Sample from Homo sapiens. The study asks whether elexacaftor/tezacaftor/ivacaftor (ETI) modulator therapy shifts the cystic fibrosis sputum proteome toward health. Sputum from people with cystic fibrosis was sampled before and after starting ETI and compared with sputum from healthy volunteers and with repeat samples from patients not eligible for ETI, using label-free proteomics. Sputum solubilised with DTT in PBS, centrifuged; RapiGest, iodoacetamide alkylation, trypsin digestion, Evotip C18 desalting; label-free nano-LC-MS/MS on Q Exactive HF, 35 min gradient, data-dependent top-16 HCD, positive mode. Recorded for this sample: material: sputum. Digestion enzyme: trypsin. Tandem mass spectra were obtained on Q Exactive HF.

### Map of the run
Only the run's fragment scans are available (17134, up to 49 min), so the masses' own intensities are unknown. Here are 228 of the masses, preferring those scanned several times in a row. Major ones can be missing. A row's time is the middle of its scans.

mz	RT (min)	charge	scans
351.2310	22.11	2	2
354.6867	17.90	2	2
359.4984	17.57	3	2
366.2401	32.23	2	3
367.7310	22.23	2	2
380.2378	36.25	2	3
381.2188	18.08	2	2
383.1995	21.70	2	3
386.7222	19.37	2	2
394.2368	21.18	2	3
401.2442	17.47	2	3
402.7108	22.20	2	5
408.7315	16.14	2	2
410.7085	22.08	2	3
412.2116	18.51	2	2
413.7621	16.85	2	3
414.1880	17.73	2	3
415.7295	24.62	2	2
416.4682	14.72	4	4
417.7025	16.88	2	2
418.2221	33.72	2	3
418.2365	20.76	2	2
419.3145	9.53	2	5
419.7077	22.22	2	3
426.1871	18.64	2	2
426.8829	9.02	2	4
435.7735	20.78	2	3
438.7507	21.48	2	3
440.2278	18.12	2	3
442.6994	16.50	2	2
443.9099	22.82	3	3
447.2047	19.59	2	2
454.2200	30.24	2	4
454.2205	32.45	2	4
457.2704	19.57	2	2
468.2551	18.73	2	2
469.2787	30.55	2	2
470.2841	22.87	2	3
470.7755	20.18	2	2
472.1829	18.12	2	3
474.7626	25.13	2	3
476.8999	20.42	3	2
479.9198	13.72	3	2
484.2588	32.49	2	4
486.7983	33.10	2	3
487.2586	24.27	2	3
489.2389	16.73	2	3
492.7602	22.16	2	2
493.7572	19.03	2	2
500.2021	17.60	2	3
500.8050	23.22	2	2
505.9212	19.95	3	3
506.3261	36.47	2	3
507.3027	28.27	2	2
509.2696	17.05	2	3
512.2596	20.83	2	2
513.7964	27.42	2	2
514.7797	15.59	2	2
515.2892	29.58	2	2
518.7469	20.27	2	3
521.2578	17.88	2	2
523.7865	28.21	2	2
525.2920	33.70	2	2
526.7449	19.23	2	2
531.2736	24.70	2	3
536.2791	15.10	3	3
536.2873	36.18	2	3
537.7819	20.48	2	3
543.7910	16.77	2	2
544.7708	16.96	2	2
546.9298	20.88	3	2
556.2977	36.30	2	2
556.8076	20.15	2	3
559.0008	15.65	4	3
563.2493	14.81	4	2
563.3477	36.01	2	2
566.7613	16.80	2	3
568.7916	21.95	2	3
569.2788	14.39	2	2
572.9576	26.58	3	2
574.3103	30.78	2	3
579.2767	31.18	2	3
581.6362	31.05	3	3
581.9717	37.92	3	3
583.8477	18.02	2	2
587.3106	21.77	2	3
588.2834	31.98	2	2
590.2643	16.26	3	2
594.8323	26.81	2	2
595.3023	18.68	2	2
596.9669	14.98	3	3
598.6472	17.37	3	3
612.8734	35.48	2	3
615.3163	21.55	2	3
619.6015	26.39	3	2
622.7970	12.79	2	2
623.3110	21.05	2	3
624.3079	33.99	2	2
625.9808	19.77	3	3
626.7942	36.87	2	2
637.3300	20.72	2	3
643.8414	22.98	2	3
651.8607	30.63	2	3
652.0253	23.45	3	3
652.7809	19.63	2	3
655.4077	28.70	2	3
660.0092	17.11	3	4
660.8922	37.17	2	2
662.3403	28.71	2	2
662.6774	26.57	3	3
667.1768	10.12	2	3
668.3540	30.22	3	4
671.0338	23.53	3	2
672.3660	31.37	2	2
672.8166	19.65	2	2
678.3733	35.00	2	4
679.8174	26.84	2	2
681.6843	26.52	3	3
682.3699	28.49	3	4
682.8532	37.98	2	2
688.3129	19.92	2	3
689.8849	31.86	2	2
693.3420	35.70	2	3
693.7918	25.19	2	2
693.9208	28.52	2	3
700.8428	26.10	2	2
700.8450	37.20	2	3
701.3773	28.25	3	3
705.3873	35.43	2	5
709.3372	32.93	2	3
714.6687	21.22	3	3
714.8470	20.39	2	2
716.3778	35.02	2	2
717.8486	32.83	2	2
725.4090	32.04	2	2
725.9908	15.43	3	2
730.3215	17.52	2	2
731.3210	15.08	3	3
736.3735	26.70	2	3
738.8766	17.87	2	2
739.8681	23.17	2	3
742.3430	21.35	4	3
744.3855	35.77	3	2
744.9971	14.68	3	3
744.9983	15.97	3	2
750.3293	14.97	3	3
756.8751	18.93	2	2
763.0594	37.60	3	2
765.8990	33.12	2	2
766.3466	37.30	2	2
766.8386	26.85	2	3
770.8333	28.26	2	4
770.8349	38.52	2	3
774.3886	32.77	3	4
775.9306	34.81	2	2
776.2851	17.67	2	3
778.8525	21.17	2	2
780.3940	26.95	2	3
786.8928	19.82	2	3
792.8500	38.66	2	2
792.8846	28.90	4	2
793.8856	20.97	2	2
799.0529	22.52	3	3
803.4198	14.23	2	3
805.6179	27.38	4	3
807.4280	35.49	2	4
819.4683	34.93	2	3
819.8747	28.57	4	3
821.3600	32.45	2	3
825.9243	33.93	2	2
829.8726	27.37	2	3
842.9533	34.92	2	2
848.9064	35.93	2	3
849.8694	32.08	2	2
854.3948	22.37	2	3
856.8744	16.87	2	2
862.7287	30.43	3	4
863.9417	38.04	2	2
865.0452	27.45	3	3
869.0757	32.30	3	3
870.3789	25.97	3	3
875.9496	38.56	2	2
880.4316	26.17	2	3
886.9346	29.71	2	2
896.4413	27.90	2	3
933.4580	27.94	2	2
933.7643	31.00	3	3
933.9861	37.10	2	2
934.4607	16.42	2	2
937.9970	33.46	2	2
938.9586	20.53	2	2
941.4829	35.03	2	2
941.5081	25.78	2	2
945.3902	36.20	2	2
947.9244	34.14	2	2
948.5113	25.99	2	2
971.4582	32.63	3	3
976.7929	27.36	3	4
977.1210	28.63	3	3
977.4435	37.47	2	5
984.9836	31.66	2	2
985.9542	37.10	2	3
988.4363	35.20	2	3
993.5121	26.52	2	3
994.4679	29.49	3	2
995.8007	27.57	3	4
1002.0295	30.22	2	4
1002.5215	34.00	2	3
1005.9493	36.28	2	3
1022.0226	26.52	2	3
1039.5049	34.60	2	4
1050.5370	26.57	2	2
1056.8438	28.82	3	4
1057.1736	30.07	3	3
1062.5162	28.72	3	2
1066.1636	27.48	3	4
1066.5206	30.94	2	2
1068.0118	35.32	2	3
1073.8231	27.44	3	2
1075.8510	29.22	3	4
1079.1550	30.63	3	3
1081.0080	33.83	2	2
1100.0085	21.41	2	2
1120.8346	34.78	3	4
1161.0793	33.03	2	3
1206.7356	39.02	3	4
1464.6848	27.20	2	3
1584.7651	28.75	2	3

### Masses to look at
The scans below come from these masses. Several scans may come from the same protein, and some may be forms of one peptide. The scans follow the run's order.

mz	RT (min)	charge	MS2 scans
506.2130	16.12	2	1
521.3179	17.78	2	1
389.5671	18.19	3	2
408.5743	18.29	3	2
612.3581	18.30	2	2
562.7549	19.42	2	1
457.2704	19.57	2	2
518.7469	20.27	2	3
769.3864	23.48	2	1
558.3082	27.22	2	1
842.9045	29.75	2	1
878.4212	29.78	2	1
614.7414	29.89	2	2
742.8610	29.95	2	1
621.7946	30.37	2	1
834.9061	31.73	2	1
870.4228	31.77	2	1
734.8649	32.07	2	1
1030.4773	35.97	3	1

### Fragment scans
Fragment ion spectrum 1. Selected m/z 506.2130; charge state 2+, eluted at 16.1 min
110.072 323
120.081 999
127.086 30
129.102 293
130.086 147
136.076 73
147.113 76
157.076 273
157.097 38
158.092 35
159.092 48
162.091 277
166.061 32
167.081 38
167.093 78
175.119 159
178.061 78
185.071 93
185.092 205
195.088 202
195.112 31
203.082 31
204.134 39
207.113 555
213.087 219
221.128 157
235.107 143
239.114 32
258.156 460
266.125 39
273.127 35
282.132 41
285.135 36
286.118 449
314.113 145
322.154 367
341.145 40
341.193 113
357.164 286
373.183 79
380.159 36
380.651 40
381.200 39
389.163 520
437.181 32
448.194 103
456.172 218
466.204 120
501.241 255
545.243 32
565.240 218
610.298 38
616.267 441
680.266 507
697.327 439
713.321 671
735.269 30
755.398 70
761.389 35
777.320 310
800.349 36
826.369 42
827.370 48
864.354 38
Assigned peaks:
175.119  y1
322.154  y2
437.181  y3
565.240  y4
680.266  y5
777.320  y6
389.163  y6(2+)
864.354  y7
235.107  b2
158.092  y1-17
258.156  y2-64
373.183  y3-64
501.241  y4-64
616.267  y5-64
713.321  y6-64
357.164  y6-64(2+)
380.159  y6-18(2+)
380.651  y6-17(2+)
800.349  y7-64
207.113  a2
341.145  internal PDQ
456.172  internal PDQD
120.081  imm F
Best hit: FSPDQDM[+15.9949]R
Probability correct: 0.99
Protein: Uteroglobin (SCGB1A1, P11684)

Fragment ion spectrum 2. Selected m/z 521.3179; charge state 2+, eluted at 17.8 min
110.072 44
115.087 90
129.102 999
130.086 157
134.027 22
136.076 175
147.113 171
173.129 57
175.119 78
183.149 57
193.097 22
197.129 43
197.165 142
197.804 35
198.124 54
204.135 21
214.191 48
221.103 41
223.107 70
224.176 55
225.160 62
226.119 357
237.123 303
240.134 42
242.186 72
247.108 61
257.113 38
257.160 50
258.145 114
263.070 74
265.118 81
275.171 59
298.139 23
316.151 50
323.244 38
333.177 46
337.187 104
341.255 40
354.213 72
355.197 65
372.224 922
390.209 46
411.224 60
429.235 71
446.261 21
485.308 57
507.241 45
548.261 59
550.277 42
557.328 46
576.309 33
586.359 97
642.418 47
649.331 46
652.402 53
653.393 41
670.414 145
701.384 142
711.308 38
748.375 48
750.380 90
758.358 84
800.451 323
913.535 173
Assigned peaks:
147.113  y1
275.171  y2
372.224  y3
485.308  y4
586.359  y5
701.384  y6
800.451  y7
913.535  y8
242.186  b2
341.255  b3
557.328  b5
670.414  b6
129.102  y1-18
130.086  y1-17
257.160  y2-18
258.145  y2-17
354.213  y3-18
355.197  y3-17
224.176  b2-18
225.160  b2-17
323.244  b3-18
652.402  b6-18
653.393  b6-17
214.191  a2
642.418  a6
198.124  internal PQ-28
226.119  internal PQ
298.139  internal VDT-18
316.151  internal VDT
429.235  internal LVDT
Best hit: KLVDTLPQK
Probability correct: 0.99
Protein: Uteroglobin (SCGB1A1, P11684)

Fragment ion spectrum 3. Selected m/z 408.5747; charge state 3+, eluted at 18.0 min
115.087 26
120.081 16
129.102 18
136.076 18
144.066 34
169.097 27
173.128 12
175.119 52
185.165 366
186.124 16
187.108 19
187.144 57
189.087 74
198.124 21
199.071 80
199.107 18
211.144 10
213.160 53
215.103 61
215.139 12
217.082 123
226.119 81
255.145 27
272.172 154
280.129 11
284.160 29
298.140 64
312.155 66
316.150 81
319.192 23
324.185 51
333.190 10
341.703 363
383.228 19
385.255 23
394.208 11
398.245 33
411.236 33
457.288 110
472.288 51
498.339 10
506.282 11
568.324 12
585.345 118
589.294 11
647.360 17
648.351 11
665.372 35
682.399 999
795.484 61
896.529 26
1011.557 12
Assigned peaks:
175.119  y1
272.172  y2
457.288  y3
585.345  y4
682.399  y5
341.703  y5(2+)
795.484  y6
398.245  y6(2+)
896.529  y7
1011.557  y8
506.282  y8(2+)
213.160  b2
255.145  y2-17
568.324  y4-17
665.372  y5-17
333.190  y5-17(2+)
185.165  a2
187.108  internal VD-28
187.144  internal TL-28
189.087  internal DT-28
198.124  internal PQ-28
199.071  internal DT-18
211.144  internal LP
215.103  internal VD
215.139  internal TL
217.082  internal DT
226.119  internal PQ
298.140  internal VDT-18
316.150  internal VDT
411.236  internal PQK[+57.0215]
Best hit: LVDTLPQK[+57.0215]PR
Probability correct: 0.90
Protein: Uteroglobin (SCGB1A1, P11684)

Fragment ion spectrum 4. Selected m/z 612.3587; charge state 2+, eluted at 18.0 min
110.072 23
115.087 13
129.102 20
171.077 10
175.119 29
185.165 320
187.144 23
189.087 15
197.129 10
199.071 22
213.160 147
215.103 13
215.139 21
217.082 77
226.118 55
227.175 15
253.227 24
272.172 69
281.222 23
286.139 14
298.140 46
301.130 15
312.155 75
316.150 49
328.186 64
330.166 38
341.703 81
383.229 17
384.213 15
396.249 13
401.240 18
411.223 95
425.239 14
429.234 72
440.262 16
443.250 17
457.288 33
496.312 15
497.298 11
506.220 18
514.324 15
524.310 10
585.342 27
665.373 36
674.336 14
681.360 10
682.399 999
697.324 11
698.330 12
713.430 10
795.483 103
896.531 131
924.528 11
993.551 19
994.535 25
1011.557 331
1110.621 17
The same neutral mass as scan 3, at another charge and at about the same time. Shared peaks include that scan's y2, y3, y4, y5, y5(2+), y6, y7 and y8.
Assigned peaks:
175.119  y1
272.172  y2
457.288  y3
585.342  y4
682.399  y5
341.703  y5(2+)
795.483  y6
896.531  y7
1011.557  y8
1110.621  y9
213.160  b2
328.186  b3
429.234  b4
440.262  y3-17
665.373  y5-17
993.551  y8-18
994.535  y8-17
411.223  b4-18
524.310  b5-18
185.165  a2
401.240  a4
187.144  internal TL-28
189.087  internal DT-28
197.129  internal TL-18
199.071  internal DT-18
215.103  internal VD
215.139  internal TL
217.082  internal DT
226.118  internal PQ
298.140  internal VDT-18
312.155  internal DTL-18
316.150  internal VDT
330.166  internal DTL
Best hit: LVDTLPQK[+57.0215]PR
Probability correct: 0.90
Protein: Uteroglobin (SCGB1A1, P11684)

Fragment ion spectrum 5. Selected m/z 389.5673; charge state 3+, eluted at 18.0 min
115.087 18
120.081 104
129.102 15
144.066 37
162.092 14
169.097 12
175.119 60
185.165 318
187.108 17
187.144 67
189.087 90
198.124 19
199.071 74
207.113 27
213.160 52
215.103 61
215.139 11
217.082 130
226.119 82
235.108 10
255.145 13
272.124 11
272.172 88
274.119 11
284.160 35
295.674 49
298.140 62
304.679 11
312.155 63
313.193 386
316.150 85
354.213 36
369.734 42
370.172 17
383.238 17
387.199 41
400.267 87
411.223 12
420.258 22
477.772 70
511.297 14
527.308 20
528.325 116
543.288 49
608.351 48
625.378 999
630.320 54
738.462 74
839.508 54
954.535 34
Compared with scan 3, this peptide measures about 57.02 Da lighter. The peaks in common include scan 3's b2, y1 and y2. Shifted by that mass, divided by the ion's charge: that scan's y3 to 400.267, y4 to 528.325, y5 to 625.378, y5(2+) to 313.193, y6 to 738.462.
Assigned peaks:
175.119  y1
272.172  y2
400.267  y3
528.325  y4
625.378  y5
313.193  y5(2+)
738.462  y6
369.734  y6(2+)
839.508  y7
420.258  y7(2+)
954.535  y8
477.772  y8(2+)
527.308  y9(2+)
213.160  b2
255.145  y2-17
383.238  y3-17
511.297  y4-17
608.351  y5-17
304.679  y5-17(2+)
411.223  b4-18
185.165  a2
187.108  internal VD-28
187.144  internal TL-28
189.087  internal DT-28
198.124  internal PQ-28
199.071  internal DT-18
215.103  internal VD
215.139  internal TL
217.082  internal DT
226.119  internal PQ
298.140  internal VDT-18
316.150  internal VDT
354.213  internal PQK
Best hit: LVDTLPQKPR
Probability correct: 0.99
Protein: Uteroglobin (SCGB1A1, P11684)

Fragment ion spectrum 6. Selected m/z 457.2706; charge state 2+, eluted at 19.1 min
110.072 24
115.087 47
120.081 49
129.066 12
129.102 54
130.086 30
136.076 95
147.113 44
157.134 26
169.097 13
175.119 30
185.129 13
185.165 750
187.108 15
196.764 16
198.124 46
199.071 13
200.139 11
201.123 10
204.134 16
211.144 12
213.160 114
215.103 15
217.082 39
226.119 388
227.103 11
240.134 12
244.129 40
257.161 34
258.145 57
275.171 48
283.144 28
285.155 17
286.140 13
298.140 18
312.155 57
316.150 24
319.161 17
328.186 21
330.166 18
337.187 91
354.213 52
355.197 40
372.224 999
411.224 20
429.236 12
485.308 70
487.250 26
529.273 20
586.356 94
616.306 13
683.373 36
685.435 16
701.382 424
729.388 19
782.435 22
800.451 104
Compared with scan 2, the neutral mass is about 128.09 Da lighter. The peaks in common include that scan's y1, y2, y3, y4, y5, y6 and y7. Shifted by that mass: scan 2's b3 to 213.160 (b2 here), b5 to 429.236 (b4 here).
Assigned peaks:
147.113  y1
275.171  y2
372.224  y3
485.308  y4
586.356  y5
701.382  y6
800.451  y7
213.160  b2
328.186  b3
429.236  b4
129.102  y1-18
130.086  y1-17
257.161  y2-18
258.145  y2-17
354.213  y3-18
355.197  y3-17
683.373  y6-18
782.435  y7-18
411.224  b4-18
185.165  a2
187.108  internal VD-28
198.124  internal PQ-28
199.071  internal DT-18
211.144  internal LP
215.103  internal VD
217.082  internal DT
226.119  internal PQ
298.140  internal VDT-18
312.155  internal DTL-18
316.150  internal VDT
330.166  internal DTL
Best hit: LVDTLPQK
Probability correct: 0.99
Protein: Uteroglobin (SCGB1A1, P11684)

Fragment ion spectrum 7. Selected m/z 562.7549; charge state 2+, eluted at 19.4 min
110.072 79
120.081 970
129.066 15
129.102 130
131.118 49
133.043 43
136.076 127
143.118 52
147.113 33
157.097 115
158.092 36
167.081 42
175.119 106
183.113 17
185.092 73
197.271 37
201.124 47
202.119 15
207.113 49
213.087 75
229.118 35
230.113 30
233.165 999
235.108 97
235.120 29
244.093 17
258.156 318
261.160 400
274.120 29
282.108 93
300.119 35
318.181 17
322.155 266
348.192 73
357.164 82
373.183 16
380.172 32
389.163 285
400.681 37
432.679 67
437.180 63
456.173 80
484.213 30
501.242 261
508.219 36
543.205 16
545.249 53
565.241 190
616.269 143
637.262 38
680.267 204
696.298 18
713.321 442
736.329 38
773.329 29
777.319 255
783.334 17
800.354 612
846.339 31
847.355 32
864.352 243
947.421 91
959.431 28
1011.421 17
Against scan 1, this peptide measures about 113.08 Da heavier. Shared peaks include scan 1's y1, y2, y3, y4, y5, y6, y6(2+) and y7. Moved by the same mass: scan 1's b2 to 348.192 (b3 here).
Assigned peaks:
175.119  y1
322.155  y2
437.180  y3
565.241  y4
680.267  y5
777.319  y6
389.163  y6(2+)
864.352  y7
432.679  y7(2+)
1011.421  y8
261.160  b2
348.192  b3
158.092  y1-17
258.156  y2-64
373.183  y3-64
501.242  y4-64
274.120  y4-18(2+)
616.269  y5-64
713.321  y6-64
357.164  y6-64(2+)
800.354  y7-64
846.339  y7-18
400.681  y7-64(2+)
947.421  y8-64
233.165  a2
157.097  internal SP-28
167.081  internal SP-18
185.092  internal SP
207.113  internal FS-28
213.087  internal PD
235.108  internal FS
244.093  internal DQ
282.108  internal SPD-18
300.119  internal SPD
456.173  internal PDQD
120.081  imm F
Best hit: LFSPDQDM[+15.9949]R
Probability correct: 0.99
Protein: Uteroglobin (SCGB1A1, P11684)

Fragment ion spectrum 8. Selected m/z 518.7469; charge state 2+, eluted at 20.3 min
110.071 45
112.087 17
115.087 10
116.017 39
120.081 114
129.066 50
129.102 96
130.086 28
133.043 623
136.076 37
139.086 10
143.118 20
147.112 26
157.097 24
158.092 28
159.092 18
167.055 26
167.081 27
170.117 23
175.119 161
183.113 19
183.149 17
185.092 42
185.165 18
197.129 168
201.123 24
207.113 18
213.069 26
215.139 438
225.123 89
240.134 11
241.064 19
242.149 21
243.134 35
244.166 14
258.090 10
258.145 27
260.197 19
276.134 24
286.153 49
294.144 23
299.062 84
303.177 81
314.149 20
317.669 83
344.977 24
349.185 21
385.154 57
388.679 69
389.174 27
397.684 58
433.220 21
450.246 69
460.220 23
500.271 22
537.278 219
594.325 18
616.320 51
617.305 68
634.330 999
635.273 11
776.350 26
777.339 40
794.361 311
Assigned peaks:
175.119  y1
303.177  y2
450.246  y3
537.278  y4
634.330  y5
317.669  y5(2+)
794.361  y6
397.684  y6(2+)
243.134  b2
158.092  y1-17
286.153  y2-17
433.220  y3-17
616.320  y5-18
617.305  y5-17
776.350  y6-18
777.339  y6-17
388.679  y6-18(2+)
389.174  y6-17(2+)
225.123  b2-18
385.154  b3-18
215.139  a2
157.097  internal PS-28
167.081  internal PS-18
185.092  internal PS
258.090  internal C[+57.0215]P
276.134  internal FQ
460.220  internal PSFQ
112.087  imm R-17
120.081  imm F
133.043  imm C(cam)
Best hit: EIC[+57.0215]PSFQR
Probability correct: 0.99
Protein: Uteroglobin (SCGB1A1, P11684)

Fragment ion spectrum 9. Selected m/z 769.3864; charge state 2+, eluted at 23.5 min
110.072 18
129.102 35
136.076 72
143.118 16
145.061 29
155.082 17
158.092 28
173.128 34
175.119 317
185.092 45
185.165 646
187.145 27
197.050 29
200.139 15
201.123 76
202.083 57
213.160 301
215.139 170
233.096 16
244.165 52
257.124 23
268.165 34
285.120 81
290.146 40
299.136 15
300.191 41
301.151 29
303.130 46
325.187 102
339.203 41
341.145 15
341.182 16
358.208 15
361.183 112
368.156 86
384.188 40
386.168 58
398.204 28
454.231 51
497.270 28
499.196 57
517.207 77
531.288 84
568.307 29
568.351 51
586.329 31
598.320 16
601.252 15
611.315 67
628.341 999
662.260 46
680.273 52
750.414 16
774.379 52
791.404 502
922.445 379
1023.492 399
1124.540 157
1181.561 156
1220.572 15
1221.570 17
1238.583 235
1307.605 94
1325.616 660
Assigned peaks:
175.119  y1
290.146  y2
361.183  y3
531.288  y5
628.341  y6
791.404  y7
922.445  y8
1023.492  y9
1124.540  y10
1181.561  y11
1238.583  y12
1325.616  y13
213.160  b2
300.191  b3
158.092  y1-17
611.315  y6-17
774.379  y7-17
1220.572  y12-18
1307.605  y13-18
339.203  b4-18
497.270  b6-18
598.320  b7-18
185.165  a2
145.061  internal SG
155.082  internal PG
173.128  internal LS-28
201.123  internal LS
202.083  internal SGG
233.096  internal TM
268.165  internal PGI
303.130  internal SGGT
454.231  internal PGIAD
136.076  imm Y
1221.570  y12-18 iso1
Best hit: VLSGGTTMYPGIADR
Probability correct: 0.99
Protein: Actin, cytoplasmic 2 (ACTG1, P63261) (or a close relative)

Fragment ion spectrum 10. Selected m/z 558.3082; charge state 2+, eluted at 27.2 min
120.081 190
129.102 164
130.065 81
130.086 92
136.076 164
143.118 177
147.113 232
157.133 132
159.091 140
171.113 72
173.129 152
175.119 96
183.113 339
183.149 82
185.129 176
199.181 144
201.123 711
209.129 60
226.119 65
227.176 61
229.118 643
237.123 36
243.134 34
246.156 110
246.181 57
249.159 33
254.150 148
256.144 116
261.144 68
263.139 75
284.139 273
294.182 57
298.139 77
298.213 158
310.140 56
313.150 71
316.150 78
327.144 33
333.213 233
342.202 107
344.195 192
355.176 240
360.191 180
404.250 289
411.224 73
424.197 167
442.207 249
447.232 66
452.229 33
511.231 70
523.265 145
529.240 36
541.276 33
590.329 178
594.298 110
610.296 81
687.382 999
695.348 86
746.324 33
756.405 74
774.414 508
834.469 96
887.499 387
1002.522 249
Assigned peaks:
147.113  y1
246.181  y2
333.213  y3
404.250  y4
590.329  y5
687.382  y6
344.195  y6(2+)
774.414  y7
887.499  y8
1002.522  y9
229.118  b2
342.202  b3
129.102  y1-18
130.086  y1-17
756.405  y7-18
411.224  b4-18
201.123  a2
256.144  internal PW-28
284.139  internal PW
298.139  internal DLS-18
316.150  internal DLS
355.176  internal PWA
442.207  internal SPWA
541.276  internal PWASV
159.091  imm W
Best hit: LDLSPWASVK
Probability correct: 0.99
Protein: Lactoperoxidase (LPO, P22079)

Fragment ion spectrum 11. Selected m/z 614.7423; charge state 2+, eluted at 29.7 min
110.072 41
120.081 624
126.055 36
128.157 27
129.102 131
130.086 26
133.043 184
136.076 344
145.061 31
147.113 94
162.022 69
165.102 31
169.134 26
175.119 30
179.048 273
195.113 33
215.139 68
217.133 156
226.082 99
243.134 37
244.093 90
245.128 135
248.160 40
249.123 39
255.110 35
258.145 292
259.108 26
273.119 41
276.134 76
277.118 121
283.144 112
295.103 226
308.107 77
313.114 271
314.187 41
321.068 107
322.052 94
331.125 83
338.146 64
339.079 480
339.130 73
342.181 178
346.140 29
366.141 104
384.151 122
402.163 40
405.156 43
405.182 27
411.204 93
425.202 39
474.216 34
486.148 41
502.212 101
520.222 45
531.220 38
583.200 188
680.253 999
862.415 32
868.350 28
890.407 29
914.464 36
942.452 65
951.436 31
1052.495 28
Assigned peaks:
179.048  y1
339.079  y2
486.148  y3
583.200  y4
680.253  y5
244.093  b2
331.125  b3
402.163  b4
890.407  b8
321.068  y2-18
226.082  b2-18
313.114  b3-18
384.151  b4-18
531.220  b5-18
862.415  a8
195.113  internal PP
217.133  internal FP-28
245.128  internal FP
255.110  internal NSA-18
273.119  internal NSA
308.107  internal FC[+57.0215]
342.181  internal FPP
405.156  internal PFC[+57.0215]
502.212  internal PPFC[+57.0215]
120.081  imm F
133.043  imm C(cam)
Best hit: ENSAFPPFC[+57.0215]C[+57.0215]
Probability correct: 0.99
Protein: Tetraspanin-1 (TSPAN1, O60635)

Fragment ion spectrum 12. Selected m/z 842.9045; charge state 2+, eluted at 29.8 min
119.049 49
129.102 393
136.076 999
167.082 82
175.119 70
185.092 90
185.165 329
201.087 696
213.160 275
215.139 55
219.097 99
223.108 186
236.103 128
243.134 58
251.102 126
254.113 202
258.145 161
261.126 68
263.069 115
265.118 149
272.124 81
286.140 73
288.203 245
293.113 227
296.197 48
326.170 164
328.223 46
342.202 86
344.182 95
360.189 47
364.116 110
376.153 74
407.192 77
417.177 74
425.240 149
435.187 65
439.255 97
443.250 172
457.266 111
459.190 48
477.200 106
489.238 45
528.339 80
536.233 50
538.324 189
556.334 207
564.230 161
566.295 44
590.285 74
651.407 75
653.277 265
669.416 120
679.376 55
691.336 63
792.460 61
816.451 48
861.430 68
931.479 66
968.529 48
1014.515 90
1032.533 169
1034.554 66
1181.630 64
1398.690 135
Assigned peaks:
219.097  y2
653.277  y6
213.160  b2
342.202  b3
443.250  b4
556.334  b5
669.416  b6
816.451  b7
931.479  b8
1032.533  b9
201.087  y2-18
425.240  b4-18
538.324  b5-18
651.407  b6-18
968.529  b9-64
1014.515  b9-18
185.165  a2
528.339  a5
167.082  internal PS-18
185.092  internal PS
215.139  internal TL
223.108  internal SY-28
243.134  internal IE
251.102  internal SY
254.113  internal PSS-18
261.126  internal LM[+15.9949]
263.069  internal M[+15.9949]D
265.118  internal YE-28
272.124  internal PSS
286.140  internal TPS
293.113  internal YE
326.170  internal IET-18
328.223  internal TLL
344.182  internal IET
364.116  internal M[+15.9949]DT
376.153  internal LM[+15.9949]D
435.187  internal PSSY
457.266  internal IETL
477.200  internal LM[+15.9949]DT
489.238  internal LLM[+15.9949]D
564.230  internal PSSYE
136.076  imm Y
Best hit: VIETLLM[+15.9949]DTPSSYEA
Probability correct: 0.99
Protein: Uteroglobin (SCGB1A1, P11684)

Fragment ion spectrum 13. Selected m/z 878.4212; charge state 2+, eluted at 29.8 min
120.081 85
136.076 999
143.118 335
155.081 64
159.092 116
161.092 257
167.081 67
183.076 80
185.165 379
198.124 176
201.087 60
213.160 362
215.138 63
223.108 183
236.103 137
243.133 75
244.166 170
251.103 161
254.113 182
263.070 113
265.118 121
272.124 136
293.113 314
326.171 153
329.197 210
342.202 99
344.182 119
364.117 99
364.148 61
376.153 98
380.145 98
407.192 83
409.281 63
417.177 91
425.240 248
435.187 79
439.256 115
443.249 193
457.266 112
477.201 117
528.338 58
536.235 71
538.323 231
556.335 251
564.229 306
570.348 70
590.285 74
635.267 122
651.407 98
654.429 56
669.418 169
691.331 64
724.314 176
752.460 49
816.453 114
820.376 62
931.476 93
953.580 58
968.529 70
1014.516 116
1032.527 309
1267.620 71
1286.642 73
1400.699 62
Compared with scan 12, this peptide measures about 71.03 Da heavier. Shared peaks include that scan's b2, b3, b4, b5, b6, b7, b8 and b9. Shifted by that mass: scan 12's y6 to 724.314 (y7 here).
Assigned peaks:
161.092  y2
724.314  y7
213.160  b2
342.202  b3
443.249  b4
556.335  b5
669.418  b6
816.453  b7
931.476  b8
1032.527  b9
272.124  y3-18
435.187  y4-18
425.240  b4-18
538.323  b5-18
651.407  b6-18
752.460  b7-64
968.529  b9-64
1014.516  b9-18
185.165  a2
528.338  a5
183.076  internal EA-18
201.087  internal EA
215.138  internal TL
223.108  internal SY-28
243.133  internal IE
251.103  internal SY
263.070  internal M[+15.9949]D
265.118  internal YE-28
293.113  internal YE
326.171  internal IET-18
344.182  internal IET
364.117  internal M[+15.9949]DT
364.148  internal YEA
376.153  internal LM[+15.9949]D
380.145  internal SYE
457.266  internal IETL
477.201  internal LM[+15.9949]DT
564.229  internal PSSYE
635.267  internal PSSYEA
136.076  imm Y
Best hit: VIETLLM[+15.9949]DTPSSYEAA
Probability correct: 0.99
Protein: Uteroglobin (SCGB1A1, P11684)

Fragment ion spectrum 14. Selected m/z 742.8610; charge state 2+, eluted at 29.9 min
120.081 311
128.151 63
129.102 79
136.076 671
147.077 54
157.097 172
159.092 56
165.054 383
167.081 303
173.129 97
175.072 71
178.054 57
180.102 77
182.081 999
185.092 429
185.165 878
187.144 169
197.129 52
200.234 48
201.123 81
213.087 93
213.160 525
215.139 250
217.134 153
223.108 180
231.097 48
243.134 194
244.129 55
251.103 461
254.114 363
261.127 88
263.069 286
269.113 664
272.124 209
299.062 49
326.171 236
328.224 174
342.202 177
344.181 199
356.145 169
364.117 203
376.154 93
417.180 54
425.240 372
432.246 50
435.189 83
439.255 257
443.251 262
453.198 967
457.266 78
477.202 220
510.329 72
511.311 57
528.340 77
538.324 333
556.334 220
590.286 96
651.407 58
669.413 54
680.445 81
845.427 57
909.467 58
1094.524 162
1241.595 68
Compared with scan 12, the neutral mass is about 200.09 Da lighter. Shared peaks include that scan's b2, b3, b4, b5 and b6. Shifted by that mass: scan 12's y6 to 453.198 (y4 here).
Assigned peaks:
182.081  y1
269.113  y2
356.145  y3
453.198  y4
213.160  b2
342.202  b3
443.251  b4
556.334  b5
669.413  b6
251.103  y2-18
435.189  y4-18
425.240  b4-18
538.324  b5-18
651.407  b6-18
185.165  a2
528.340  a5
147.077  internal SS-28
157.097  internal PS-28
167.081  internal PS-18
175.072  internal SS
185.092  internal PS
187.144  internal TL-28
197.129  internal TL-18
213.087  internal ET-18
215.139  internal TL
231.097  internal ET
243.134  internal IE
254.114  internal PSS-18
261.127  internal LM[+15.9949]
263.069  internal M[+15.9949]D
272.124  internal PSS
326.171  internal IET-18
328.224  internal TLL
344.181  internal IET
364.117  internal M[+15.9949]DT
376.154  internal LM[+15.9949]D
457.266  internal IETL
477.202  internal LM[+15.9949]DT
136.076  imm Y
Best hit: VIETLLM[+15.9949]DTPSSY
Probability correct: 0.99
Protein: Uteroglobin (SCGB1A1, P11684)

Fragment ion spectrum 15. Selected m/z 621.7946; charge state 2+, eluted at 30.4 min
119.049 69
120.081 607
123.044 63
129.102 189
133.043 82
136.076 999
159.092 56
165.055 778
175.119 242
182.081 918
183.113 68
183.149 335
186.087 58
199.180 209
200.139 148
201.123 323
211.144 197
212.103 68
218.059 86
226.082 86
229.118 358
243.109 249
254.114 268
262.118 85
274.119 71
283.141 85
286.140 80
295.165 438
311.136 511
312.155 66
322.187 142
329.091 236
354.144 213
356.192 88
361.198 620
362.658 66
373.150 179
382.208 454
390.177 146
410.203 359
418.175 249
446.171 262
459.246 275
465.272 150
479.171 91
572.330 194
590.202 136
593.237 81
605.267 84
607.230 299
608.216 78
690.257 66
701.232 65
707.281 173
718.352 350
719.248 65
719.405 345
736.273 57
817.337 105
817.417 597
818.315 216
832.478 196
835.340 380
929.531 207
Assigned peaks:
182.081  y1
295.165  y2
229.118  b2
286.140  b3
446.171  b4
593.237  b5
707.281  b6
835.340  b7
690.257  b6-17
817.337  b7-18
818.315  b7-17
201.123  a2
418.175  a4
356.192  internal NQL
390.177  internal FNQ
479.171  internal GC[+57.0215]FN
120.081  imm F
133.043  imm C(cam)
136.076  imm Y
Best hit: VEGC[+57.0215]FNQLLY
Probability correct: 0.99
Protein: Tetraspanin-1 (TSPAN1, O60635)

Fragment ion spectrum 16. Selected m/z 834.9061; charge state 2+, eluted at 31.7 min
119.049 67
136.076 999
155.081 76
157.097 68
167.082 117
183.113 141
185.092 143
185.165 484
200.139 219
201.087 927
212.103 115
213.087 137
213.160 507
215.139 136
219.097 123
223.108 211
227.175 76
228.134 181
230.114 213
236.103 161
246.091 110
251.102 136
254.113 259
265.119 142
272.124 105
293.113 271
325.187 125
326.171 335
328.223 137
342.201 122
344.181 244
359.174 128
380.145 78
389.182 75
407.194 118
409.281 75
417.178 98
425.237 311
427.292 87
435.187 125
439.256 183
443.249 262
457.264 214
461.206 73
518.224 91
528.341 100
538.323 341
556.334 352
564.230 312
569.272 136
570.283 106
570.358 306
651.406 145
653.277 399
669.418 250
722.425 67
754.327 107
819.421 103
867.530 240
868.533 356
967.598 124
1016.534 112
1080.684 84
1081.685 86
Compared with scan 12, the neutral mass is about 16.00 Da lighter. The peaks in common include scan 12's b2, b3, b4, b5, b6, y2 and y6. Moved by the same mass: that scan's b9 to 1016.534.
Assigned peaks:
219.097  y2
653.277  y6
754.327  y7
213.160  b2
342.201  b3
443.249  b4
556.334  b5
669.418  b6
1016.534  b9
201.087  y2-18
425.237  b4-18
538.323  b5-18
651.406  b6-18
185.165  a2
528.341  a5
157.097  internal PS-28
167.082  internal PS-18
185.092  internal PS
215.139  internal TL
223.108  internal SY-28
227.175  internal LL
251.102  internal SY
254.113  internal PSS-18
265.119  internal YE-28
272.124  internal PSS
293.113  internal YE
326.171  internal IET-18
328.223  internal TLL
344.181  internal IET
380.145  internal SYE
435.187  internal PSSY
457.264  internal IETL
461.206  internal LMDT
564.230  internal PSSYE
136.076  imm Y
Best hit: VIETLLMDTPSSYEA
Probability correct: 0.99
Protein: Uteroglobin (SCGB1A1, P11684)

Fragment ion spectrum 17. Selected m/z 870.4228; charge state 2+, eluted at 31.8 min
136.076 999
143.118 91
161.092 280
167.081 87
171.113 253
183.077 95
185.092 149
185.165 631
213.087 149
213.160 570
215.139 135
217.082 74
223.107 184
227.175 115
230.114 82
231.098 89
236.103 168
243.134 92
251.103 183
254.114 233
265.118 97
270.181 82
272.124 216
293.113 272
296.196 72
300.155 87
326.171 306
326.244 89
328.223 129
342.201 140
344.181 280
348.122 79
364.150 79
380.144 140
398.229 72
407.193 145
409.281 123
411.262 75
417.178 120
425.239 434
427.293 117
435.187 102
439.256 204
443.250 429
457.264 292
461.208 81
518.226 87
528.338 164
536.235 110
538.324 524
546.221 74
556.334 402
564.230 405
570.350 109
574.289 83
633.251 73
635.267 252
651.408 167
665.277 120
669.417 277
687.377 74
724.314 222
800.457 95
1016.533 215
Relative to scan 13, this peptide measures about 16.00 Da lighter. The peaks in common include that scan's b2, b3, b4, b5, b6, y2 and y7. Shifted by that mass: scan 13's b7 to 800.457, b9 to 1016.533.
Assigned peaks:
161.092  y2
724.314  y7
213.160  b2
342.201  b3
443.250  b4
556.334  b5
669.417  b6
800.457  b7
1016.533  b9
272.124  y3-18
435.187  y4-18
425.239  b4-18
538.324  b5-18
651.408  b6-18
185.165  a2
528.338  a5
167.081  internal PS-18
185.092  internal PS
213.087  internal ET-18
215.139  internal TL
217.082  internal DT
223.107  internal SY-28
227.175  internal LL
231.098  internal ET
243.134  internal IE
251.103  internal SY
265.118  internal YE-28
293.113  internal YE
326.171  internal IET-18
328.223  internal TLL
344.181  internal IET
348.122  internal MDT
364.150  internal YEA
380.144  internal SYE
457.264  internal IETL
461.208  internal LMDT
564.230  internal PSSYE
635.267  internal PSSYEA
136.076  imm Y
Best hit: VIETLLMDTPSSYEAA
Probability correct: 0.99
Protein: Uteroglobin (SCGB1A1, P11684)

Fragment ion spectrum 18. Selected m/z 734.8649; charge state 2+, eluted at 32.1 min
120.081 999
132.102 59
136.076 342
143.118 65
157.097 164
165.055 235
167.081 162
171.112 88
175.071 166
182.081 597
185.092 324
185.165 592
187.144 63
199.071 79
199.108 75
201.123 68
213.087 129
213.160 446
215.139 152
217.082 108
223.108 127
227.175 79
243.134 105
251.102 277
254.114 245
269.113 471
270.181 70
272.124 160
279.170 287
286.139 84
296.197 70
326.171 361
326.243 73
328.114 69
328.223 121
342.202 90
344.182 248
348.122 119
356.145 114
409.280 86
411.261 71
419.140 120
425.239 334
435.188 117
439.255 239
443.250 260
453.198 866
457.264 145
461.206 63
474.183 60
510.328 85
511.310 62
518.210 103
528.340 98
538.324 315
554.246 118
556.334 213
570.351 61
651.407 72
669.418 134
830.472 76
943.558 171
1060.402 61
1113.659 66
Against scan 14, this peptide measures about 15.99 Da lighter. Shared peaks include that scan's b3, b4, b5, b6, y1, y2, y3 and y4.
Assigned peaks:
182.081  y1
269.113  y2
356.145  y3
453.198  y4
554.246  y5
213.160  b2
342.202  b3
443.250  b4
556.334  b5
669.418  b6
251.102  y2-18
435.188  y4-18
425.239  b4-18
538.324  b5-18
651.407  b6-18
185.165  a2
528.340  a5
157.097  internal PS-28
167.081  internal PS-18
171.112  internal TP-28
175.071  internal SS
185.092  internal PS
187.144  internal TL-28
199.071  internal DT-18
199.108  internal TP
215.139  internal TL
217.082  internal DT
227.175  internal LL
243.134  internal IE
254.114  internal PSS-18
272.124  internal PSS
286.139  internal TPS
326.171  internal IET-18
328.223  internal TLL
344.182  internal IET
348.122  internal MDT
457.264  internal IETL
461.206  internal LMDT
136.076  imm Y
Best hit: VIETLLMDTPSSY
Probability correct: 0.99
Protein: Uteroglobin (SCGB1A1, P11684)

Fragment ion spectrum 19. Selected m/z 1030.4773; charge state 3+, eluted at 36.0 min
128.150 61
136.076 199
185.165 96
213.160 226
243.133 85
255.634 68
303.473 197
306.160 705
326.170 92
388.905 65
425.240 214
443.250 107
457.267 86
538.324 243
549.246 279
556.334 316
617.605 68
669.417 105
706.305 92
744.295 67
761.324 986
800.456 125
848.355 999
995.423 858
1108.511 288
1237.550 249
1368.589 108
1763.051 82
Against scan 17, this peptide measures about 1349.58 Da heavier. The peaks in common include that scan's b2, b4, b5, b6 and b7.
Assigned peaks:
306.160  y2
549.246  y4
761.324  y6
848.355  y7
995.423  y8
1108.511  y9
1237.550  y10
1368.589  y11
213.160  b2
443.250  b4
556.334  b5
669.417  b6
800.456  b7
744.295  y6-17
425.240  b4-18
538.324  b5-18
185.165  a2
243.133  internal IE
457.267  internal IETL
136.076  imm Y
Best hit: VIETLLMDTPSSYEAAMELFSPDQDMR
Probability correct: 0.99
Protein: Uteroglobin (SCGB1A1, P11684)

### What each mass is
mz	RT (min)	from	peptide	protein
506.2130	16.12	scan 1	FSPDQDM[+15.9949]R	SCGB1A1
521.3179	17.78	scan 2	KLVDTLPQK	SCGB1A1
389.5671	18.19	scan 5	LVDTLPQKPR	SCGB1A1
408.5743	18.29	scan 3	LVDTLPQK[+57.0215]PR	SCGB1A1
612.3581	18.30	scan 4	LVDTLPQK[+57.0215]PR	SCGB1A1
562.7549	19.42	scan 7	LFSPDQDM[+15.9949]R	SCGB1A1
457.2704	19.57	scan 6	LVDTLPQK	SCGB1A1
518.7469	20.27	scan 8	EIC[+57.0215]PSFQR	SCGB1A1
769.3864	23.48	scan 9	VLSGGTTMYPGIADR	ACTG1 (or a close relative)
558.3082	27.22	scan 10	LDLSPWASVK	LPO
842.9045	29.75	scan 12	VIETLLM[+15.9949]DTPSSYEA	SCGB1A1
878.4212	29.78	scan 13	VIETLLM[+15.9949]DTPSSYEAA	SCGB1A1
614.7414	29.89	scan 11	ENSAFPPFC[+57.0215]C[+57.0215]	TSPAN1
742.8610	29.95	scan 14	VIETLLM[+15.9949]DTPSSY	SCGB1A1
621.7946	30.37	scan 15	VEGC[+57.0215]FNQLLY	TSPAN1
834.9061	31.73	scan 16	VIETLLMDTPSSYEA	SCGB1A1
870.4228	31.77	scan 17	VIETLLMDTPSSYEAA	SCGB1A1
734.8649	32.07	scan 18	VIETLLMDTPSSY	SCGB1A1
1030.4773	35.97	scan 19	VIETLLMDTPSSYEAAMELFSPDQDMR	SCGB1A1

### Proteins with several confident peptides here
- Scans 1, 2, 3, 4, 5, 6, 7, 8, 12, 13, 14, 16, 17, 18 and 19: 10 peptides of Uteroglobin (SCGB1A1, P11684). These scans cover residues 22-56 and 64-74 of its 91 residues.
- Scans 11 and 15: 2 peptides of Tetraspanin-1 (TSPAN1, O60635). These scans cover residues 166-175 and 197-206 of its 241 residues.